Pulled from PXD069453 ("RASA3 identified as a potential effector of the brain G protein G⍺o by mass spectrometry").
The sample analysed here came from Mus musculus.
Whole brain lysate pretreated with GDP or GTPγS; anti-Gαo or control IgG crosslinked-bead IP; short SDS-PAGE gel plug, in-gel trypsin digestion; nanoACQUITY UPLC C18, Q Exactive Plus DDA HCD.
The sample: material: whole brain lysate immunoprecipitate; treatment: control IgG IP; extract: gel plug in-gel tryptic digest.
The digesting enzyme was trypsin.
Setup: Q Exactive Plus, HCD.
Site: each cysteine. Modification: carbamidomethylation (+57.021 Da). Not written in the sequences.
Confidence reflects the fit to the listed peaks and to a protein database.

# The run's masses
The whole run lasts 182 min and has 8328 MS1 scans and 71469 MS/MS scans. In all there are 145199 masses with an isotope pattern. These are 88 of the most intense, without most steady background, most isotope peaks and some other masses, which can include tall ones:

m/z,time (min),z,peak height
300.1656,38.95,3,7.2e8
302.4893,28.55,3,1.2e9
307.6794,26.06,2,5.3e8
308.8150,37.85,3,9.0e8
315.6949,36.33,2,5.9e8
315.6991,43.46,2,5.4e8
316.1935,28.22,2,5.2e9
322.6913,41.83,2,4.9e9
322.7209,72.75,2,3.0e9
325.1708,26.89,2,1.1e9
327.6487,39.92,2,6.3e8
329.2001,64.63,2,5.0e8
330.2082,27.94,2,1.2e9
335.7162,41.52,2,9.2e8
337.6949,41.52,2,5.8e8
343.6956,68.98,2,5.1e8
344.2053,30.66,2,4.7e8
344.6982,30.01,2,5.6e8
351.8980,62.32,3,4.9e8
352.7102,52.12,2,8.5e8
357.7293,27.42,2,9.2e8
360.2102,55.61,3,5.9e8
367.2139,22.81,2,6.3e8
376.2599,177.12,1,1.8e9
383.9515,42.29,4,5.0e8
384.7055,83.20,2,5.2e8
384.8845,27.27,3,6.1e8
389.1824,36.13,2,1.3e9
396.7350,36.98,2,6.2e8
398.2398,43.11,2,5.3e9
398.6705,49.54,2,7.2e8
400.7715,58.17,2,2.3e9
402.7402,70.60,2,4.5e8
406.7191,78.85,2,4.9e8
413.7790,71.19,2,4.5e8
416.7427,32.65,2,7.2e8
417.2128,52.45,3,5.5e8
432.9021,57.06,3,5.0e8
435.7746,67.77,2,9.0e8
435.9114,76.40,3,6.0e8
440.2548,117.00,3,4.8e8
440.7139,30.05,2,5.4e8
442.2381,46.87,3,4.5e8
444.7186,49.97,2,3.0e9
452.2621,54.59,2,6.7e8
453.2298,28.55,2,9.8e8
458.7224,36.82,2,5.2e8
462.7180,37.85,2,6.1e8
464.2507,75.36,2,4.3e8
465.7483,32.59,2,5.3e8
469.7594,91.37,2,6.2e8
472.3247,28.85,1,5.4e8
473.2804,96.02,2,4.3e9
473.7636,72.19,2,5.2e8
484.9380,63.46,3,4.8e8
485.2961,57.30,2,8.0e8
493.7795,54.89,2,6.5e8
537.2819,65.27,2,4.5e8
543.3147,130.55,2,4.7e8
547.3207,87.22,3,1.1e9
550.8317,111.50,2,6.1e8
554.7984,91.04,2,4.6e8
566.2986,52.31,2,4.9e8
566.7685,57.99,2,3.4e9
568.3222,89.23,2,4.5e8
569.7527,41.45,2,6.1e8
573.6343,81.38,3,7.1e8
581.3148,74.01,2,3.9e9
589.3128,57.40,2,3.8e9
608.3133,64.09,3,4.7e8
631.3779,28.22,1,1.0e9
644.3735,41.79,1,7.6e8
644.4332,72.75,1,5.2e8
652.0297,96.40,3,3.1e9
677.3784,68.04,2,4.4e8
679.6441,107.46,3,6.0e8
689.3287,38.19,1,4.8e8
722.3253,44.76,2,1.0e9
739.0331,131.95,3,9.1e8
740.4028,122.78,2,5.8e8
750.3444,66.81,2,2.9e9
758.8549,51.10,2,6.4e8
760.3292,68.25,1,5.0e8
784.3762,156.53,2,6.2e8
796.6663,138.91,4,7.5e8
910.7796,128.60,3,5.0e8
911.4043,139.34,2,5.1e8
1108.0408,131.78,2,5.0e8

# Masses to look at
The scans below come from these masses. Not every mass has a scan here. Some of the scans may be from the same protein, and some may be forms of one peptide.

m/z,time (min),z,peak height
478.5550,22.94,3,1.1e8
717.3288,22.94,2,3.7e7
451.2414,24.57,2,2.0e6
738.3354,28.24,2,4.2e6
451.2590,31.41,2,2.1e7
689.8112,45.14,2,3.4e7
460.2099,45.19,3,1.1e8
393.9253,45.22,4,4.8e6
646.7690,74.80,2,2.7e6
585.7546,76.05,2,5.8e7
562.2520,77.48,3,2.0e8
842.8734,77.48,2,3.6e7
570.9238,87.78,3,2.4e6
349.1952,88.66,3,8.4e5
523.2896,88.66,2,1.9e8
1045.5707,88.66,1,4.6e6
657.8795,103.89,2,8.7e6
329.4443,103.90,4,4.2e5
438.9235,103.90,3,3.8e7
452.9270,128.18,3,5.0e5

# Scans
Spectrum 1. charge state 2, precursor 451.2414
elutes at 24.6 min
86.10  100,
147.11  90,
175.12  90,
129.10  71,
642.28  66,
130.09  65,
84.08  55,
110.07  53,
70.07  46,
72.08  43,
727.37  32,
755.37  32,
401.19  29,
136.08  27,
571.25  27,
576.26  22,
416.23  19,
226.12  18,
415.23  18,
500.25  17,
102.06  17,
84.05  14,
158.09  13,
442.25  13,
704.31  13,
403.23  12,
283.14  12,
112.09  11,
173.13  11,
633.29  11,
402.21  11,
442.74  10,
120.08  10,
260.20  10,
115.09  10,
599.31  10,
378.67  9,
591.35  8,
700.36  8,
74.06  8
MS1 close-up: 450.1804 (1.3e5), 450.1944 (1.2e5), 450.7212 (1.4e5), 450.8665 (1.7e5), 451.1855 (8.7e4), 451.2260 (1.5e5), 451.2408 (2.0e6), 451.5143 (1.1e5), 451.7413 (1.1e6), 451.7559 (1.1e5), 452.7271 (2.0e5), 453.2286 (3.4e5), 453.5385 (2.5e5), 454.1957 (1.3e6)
Match: (+42.01)-NREEAIK (confidence 0.65) or another sequence or form (confidence 0.35)
Source protein: Myosin-9 (Myh9, Q8VDD5), if the peptide is right
Peak labels:
  86.10 imm(L/I)
  147.11 y1
  129.10 y1-H2O
  642.28 b5
  130.09 y1-NH3
  84.08 imm(K-NH3)
  727.37 a6
  755.37 b6
  571.25 b4
  102.06 imm(E)
  84.05 imm(E-H2O)
  112.09 imm(R-NH3)
  260.20 y2

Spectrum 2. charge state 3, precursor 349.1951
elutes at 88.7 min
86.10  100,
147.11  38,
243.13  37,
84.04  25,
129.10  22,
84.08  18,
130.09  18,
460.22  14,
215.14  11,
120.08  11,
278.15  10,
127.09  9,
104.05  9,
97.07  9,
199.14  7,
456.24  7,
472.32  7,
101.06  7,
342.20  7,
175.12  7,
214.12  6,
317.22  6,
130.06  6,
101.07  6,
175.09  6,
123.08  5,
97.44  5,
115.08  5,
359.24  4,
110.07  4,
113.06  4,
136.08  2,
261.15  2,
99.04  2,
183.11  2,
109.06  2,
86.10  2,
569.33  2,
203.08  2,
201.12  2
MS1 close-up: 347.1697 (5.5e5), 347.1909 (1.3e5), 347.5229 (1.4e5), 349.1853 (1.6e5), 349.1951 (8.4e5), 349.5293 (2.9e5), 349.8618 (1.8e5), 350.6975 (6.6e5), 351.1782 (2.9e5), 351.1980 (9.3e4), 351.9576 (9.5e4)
Match: LEVNLQAMK (confidence 0.99)
Source protein: Myosin-9 (Myh9, Q8VDD5)
Peak labels:
  86.10 imm(L/I)
  147.11 y1
  243.13 b2
  84.04 imm(E-H2O)
  129.10 y1-H2O
  84.08 imm(K-NH3)
  130.09 y1-NH3
  460.22 y4-NH3
  215.14 a2
  278.15 y2
  104.05 imm(M)
  456.24 b4
  342.20 b3
  214.12 int VN
  101.07 imm(Q)
  175.09 int AM-CO
  569.33 b5
  203.08 int AM

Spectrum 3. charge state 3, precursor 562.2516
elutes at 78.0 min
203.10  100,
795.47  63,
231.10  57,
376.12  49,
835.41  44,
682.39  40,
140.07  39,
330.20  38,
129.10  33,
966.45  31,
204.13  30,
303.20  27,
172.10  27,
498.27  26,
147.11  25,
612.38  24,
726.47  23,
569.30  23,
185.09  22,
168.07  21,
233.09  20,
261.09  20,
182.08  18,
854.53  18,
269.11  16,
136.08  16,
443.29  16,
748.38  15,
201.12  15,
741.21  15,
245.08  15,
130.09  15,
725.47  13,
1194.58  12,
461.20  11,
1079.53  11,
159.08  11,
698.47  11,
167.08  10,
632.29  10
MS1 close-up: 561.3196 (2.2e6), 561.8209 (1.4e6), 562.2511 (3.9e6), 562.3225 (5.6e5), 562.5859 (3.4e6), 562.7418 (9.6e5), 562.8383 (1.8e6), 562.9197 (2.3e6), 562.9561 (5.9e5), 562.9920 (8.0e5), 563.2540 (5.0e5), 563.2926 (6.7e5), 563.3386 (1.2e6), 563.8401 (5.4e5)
Match: TEMEDLMSSKDDVGK (confidence 0.99)
Source protein: Myosin-9 (Myh9, Q8VDD5)
Peak labels:
  203.10 a2
  231.10 b2
  376.12 int MED
  835.41 y8
  129.10 y1-H2O
  966.45 y9
  204.13 y2
  303.20 y3
  147.11 y1
  748.38 y7
  130.09 y1-NH3
  1079.53 y10

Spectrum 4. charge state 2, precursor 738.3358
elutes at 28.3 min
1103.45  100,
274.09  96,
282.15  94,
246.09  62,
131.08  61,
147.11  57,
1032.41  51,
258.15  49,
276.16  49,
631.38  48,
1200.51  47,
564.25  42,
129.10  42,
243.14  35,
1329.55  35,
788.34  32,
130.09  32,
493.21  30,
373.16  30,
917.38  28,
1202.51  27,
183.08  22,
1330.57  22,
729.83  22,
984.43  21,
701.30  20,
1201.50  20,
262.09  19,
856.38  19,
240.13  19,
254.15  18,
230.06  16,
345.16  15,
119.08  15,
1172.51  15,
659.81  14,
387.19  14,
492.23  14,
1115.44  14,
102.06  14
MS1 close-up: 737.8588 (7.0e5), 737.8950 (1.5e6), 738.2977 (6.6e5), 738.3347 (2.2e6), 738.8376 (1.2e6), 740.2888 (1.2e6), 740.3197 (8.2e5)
Match: (+42.01)-DLQGRDEQSEEK (confidence 0.35) or another sequence or form (confidence 0.65)
Source protein: Myosin-9 (Myh9, Q8VDD5), if the peptide is right
Peak labels:
  147.11 y1
  258.15 y2-H2O
  276.16 y2
  1200.51 b10
  129.10 y1-H2O
  243.14 a2
  1329.55 b11
  130.09 y1-NH3
  729.83 precursor-NH3++
  984.43 b8
  856.38 b7
  1172.51 a10
  659.81 y11++
  387.19 y3-H2O
  492.23 y4
  102.06 imm(E)

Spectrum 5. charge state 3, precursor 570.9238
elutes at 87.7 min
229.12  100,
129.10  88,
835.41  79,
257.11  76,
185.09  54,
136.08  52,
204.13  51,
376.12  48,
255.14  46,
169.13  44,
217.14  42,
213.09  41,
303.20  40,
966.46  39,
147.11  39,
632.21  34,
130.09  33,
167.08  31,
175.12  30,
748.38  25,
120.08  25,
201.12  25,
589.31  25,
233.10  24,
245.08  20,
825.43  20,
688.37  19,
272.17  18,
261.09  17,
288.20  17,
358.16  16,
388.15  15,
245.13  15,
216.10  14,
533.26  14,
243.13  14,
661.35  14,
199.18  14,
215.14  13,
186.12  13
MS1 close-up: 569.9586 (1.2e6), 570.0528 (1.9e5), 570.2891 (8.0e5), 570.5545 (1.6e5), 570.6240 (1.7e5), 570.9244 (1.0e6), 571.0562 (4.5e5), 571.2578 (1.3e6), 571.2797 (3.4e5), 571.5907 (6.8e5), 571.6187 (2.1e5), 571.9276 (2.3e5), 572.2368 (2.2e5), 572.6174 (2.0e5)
Relative to scan 3, this peptide measures about 26.02 Da heavier. The peaks in common include scan 3's y1, y2, y3, y7, y8 and y9. Shifted by that mass: scan 3's b2 to 257.11.
Match: (+26.02)-TEMEDLMSSKDDVGK (confidence 0.90)
Source protein: Myosin-9 (Myh9, Q8VDD5)
Peak labels:
  229.12 a2
  129.10 y1-H2O
  835.41 y8
  257.11 b2
  204.13 y2
  376.12 int MED
  303.20 y3
  966.46 y9
  147.11 y1
  130.09 y1-NH3
  748.38 y7
  358.16 int EDL
  388.15 b3
  661.35 y6
  186.12 y2-H2O

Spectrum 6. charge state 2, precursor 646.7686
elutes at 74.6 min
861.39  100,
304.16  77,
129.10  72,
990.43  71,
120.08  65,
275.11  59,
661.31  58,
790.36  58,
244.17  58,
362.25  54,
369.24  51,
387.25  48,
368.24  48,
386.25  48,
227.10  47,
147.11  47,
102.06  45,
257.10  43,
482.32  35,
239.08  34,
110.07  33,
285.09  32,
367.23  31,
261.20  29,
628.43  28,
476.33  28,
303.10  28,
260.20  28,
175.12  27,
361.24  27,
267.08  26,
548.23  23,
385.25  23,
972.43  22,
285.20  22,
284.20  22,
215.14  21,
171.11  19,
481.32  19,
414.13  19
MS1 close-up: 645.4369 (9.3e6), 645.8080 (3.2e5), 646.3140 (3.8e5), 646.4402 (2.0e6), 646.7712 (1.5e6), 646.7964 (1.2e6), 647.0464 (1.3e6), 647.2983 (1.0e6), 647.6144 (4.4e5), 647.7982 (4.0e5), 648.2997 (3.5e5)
Match: (+42.01)-EMEAELEDER (confidence 0.50) or another sequence or form (confidence 0.50)
Source protein: Myosin-9 (Myh9, Q8VDD5), if the peptide is right
Peak labels:
  861.39 y7
  304.16 y2
  990.43 y8
  275.11 a2
  661.31 y5
  790.36 y6
  102.06 imm(E)
  285.09 b2-H2O
  303.10 b2
  175.12 y1
  548.23 y4
  972.43 y8-H2O
  414.13 b3-H2O

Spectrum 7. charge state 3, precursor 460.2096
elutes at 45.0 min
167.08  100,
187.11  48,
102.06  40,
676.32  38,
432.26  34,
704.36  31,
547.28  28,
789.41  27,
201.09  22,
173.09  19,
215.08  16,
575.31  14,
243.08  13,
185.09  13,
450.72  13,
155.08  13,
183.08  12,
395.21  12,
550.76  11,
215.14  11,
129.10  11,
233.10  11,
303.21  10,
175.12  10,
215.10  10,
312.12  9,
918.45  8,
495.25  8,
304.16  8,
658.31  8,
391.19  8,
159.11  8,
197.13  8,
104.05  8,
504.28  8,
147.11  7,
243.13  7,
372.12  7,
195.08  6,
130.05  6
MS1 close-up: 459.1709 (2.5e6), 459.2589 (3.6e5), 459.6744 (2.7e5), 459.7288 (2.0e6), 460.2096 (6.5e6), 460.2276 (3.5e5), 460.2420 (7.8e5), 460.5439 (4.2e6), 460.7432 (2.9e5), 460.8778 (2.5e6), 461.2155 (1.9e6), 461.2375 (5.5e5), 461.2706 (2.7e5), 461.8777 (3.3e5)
Match: EMEAELEDERK (confidence 0.99)
Source protein: Myosin-9 (Myh9, Q8VDD5)
Peak labels:
  102.06 a1
  676.32 y5
  432.26 y3
  547.28 y4
  789.41 y6
  201.09 int EA
  173.09 int EA-CO
  243.08 b2-H2O
  450.72 y7-H2O++
  183.08 int EA-H2O
  395.21 y6++
  550.76 y9-H2O++
  215.14 int EL-CO
  129.10 y1-H2O
  233.10 a2
  303.21 y2
  918.45 y7
  495.25 y8++
  658.31 y5-H2O
  104.05 imm(M)
  147.11 y1
  243.13 int EL
  372.12 b3-H2O

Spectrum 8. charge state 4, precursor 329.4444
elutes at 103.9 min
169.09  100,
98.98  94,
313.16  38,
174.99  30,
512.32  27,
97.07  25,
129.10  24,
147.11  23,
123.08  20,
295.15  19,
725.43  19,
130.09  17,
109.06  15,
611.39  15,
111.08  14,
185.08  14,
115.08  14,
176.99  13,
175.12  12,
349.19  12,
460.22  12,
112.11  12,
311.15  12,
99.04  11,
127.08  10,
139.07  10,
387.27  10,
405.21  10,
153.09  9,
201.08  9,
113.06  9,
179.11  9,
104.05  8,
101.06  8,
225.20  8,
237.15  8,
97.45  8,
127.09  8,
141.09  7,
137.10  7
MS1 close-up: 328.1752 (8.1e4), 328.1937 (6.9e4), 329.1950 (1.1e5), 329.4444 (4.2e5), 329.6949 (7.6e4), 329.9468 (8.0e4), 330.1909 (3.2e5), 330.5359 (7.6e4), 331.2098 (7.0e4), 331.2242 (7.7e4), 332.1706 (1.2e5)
Against scan 2, this peptide measures about 269.19 Da heavier. The peaks in common include that scan's y1. Shifted by that mass: scan 2's b2 to 512.32 (b4 here), b3 to 611.39 (b5 here), b4 to 725.43 (b6 here).
Match: LRLEVNLQAMK (confidence 0.99)
Source protein: Myosin-9 (Myh9, Q8VDD5)
Peak labels:
  512.32 b4
  129.10 y1-H2O
  147.11 y1
  725.43 b6
  130.09 y1-NH3
  611.39 b5
  349.19 y3
  460.22 y4-NH3
  104.05 imm(M)
  127.09 b2-NH3++

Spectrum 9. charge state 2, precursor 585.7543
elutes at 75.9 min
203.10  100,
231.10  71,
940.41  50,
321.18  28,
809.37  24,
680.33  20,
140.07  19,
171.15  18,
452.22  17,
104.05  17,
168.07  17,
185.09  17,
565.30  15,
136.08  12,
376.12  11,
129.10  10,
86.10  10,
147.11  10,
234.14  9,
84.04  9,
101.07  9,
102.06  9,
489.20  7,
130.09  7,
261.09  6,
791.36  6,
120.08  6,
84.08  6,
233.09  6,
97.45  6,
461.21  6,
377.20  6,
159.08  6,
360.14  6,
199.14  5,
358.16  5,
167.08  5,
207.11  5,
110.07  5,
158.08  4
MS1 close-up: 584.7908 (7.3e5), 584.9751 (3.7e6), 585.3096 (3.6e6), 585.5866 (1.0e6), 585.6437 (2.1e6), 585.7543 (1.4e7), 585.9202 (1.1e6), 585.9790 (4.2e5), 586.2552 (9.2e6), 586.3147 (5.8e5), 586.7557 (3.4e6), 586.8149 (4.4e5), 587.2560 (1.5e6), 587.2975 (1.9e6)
Compared with scan 3, the neutral mass is about 514.24 Da lighter. The peaks in common include scan 3's b2 and y1. Shifted by that mass: scan 3's y7 to 234.14 (y2 here), y8 to 321.18 (y3 here), y9 to 452.22 (y4 here), y10 to 565.30 (y5 here).
Match: TEMEDLMSSK (confidence 0.99)
Source protein: Myosin-9 (Myh9, Q8VDD5)
Peak labels:
  203.10 a2
  231.10 b2
  940.41 y8
  321.18 y3
  809.37 y7
  680.33 y6
  452.22 y4
  104.05 imm(M)
  565.30 y5
  376.12 int MED
  129.10 y1-H2O
  86.10 imm(L/I)
  147.11 y1
  234.14 y2
  84.04 imm(E-H2O)
  102.06 imm(E)
  489.20 int MEDL
  130.09 y1-NH3
  261.09 int EM
  791.36 y7-H2O
  84.08 imm(K-NH3)
  233.09 int EM-CO
  358.16 int EDL

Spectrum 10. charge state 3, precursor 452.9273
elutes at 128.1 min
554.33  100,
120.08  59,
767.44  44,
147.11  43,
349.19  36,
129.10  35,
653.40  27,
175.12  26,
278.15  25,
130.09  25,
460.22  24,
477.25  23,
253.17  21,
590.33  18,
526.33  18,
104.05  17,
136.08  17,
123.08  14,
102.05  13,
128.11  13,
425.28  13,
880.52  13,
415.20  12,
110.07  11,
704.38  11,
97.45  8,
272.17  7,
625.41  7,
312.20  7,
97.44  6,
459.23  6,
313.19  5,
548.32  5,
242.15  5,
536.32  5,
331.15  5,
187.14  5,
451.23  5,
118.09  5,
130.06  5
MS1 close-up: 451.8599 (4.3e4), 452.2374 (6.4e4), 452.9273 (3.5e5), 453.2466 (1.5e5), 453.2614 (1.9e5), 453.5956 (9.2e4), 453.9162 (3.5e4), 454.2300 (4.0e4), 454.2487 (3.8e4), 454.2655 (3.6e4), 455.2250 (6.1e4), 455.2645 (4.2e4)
Compared with scan 8, the neutral mass is about 42.01 Da heavier. Recurring here: scan 8's y1 and y3. Shifted by that mass: scan 8's b4 to 554.33, b5 to 653.40, b6 to 767.44.
Match: (+42.01)-LRLEVNLQAMK (confidence 0.85) or another sequence or form (confidence 0.15)
Source protein: Myosin-9 (Myh9, Q8VDD5)
Peak labels:
  554.33 b4
  767.44 b6
  147.11 y1
  349.19 y3
  129.10 y1-H2O
  653.40 b5
  278.15 y2
  130.09 y1-NH3
  460.22 y4-NH3
  477.25 y4
  590.33 y5
  526.33 a4
  104.05 imm(M)
  102.05 imm(E)
  128.11 a1
  425.28 b3
  880.52 b7
  704.38 y6
  625.41 a5
  312.20 b2
  459.23 y4-H2O
  313.19 int LQA
  242.15 int LQ
  536.32 b4-H2O

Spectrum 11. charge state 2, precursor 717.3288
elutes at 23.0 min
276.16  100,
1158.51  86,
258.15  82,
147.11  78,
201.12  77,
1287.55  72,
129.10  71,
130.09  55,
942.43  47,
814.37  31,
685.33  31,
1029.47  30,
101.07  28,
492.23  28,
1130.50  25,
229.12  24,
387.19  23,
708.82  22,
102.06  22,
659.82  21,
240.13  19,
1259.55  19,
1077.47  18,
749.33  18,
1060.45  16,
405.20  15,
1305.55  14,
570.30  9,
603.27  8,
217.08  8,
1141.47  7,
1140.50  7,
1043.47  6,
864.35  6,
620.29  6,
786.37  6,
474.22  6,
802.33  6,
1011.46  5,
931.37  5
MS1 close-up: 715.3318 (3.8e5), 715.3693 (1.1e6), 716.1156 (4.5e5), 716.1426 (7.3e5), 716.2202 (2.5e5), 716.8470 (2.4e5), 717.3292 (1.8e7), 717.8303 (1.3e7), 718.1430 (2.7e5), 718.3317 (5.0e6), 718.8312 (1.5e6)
Match: DLQGRDEQSEEK (confidence 0.99)
Source protein: Myosin-9 (Myh9, Q8VDD5)
Peak labels:
  276.16 y2
  1158.51 b10
  258.15 y2-H2O
  147.11 y1
  201.12 a2
  1287.55 b11
  129.10 y1-H2O
  130.09 y1-NH3
  942.43 b8
  814.37 b7
  685.33 b6
  1029.47 b9
  101.07 imm(Q)
  492.23 y4
  1130.50 a10
  229.12 b2
  387.19 y3-H2O
  708.82 precursor-NH3++
  102.06 imm(E)
  659.82 y11++
  1259.55 a11
  1077.47 y9
  749.33 y6
  1060.45 y9-NH3
  405.20 y3
  570.30 b5
  603.27 y10++
  217.08 int SE
  1141.47 b10-NH3
  1140.50 b10-H2O
  864.35 y7
  620.29 y5
  474.22 y4-H2O
  1011.46 b9-H2O

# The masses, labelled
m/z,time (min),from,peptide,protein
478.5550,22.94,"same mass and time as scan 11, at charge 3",DLQGRDEQSEEK,Myh9
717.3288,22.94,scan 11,DLQGRDEQSEEK,Myh9
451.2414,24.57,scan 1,(+42.01)-NREEAIK (uncertain),"Myh9, if the peptide is right"
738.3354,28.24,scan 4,(+42.01)-DLQGRDEQSEEK (only a guess),"Myh9, if the peptide is right"
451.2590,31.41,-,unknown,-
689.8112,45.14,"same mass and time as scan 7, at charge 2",EMEAELEDERK,Myh9
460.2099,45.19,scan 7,EMEAELEDERK,Myh9
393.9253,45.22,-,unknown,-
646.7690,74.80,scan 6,(+42.01)-EMEAELEDER (uncertain),"Myh9, if the peptide is right"
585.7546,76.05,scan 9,TEMEDLMSSK,Myh9
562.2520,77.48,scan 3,TEMEDLMSSKDDVGK,Myh9
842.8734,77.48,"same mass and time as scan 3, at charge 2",TEMEDLMSSKDDVGK,Myh9
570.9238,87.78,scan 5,(+26.02)-TEMEDLMSSKDDVGK,Myh9
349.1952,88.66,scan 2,LEVNLQAMK,Myh9
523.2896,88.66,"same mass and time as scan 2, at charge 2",LEVNLQAMK,Myh9
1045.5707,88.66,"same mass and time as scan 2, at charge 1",LEVNLQAMK,Myh9
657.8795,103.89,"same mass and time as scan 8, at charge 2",LRLEVNLQAMK,Myh9
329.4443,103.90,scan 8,LRLEVNLQAMK,Myh9
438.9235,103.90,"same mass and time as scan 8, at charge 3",LRLEVNLQAMK,Myh9
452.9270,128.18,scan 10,(+42.01)-LRLEVNLQAMK,Myh9

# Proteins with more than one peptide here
- Scans 2, 3, 5, 7, 8, 9, 10 and 11: 6 peptides of Myosin-9 (Myh9, Q8VDD5). These scans cover residues 1504-1518, 1556-1566, 1572-1583 and 1593-1603 of its 1960 residues. Scans 1, 4 and 6 may belong here too.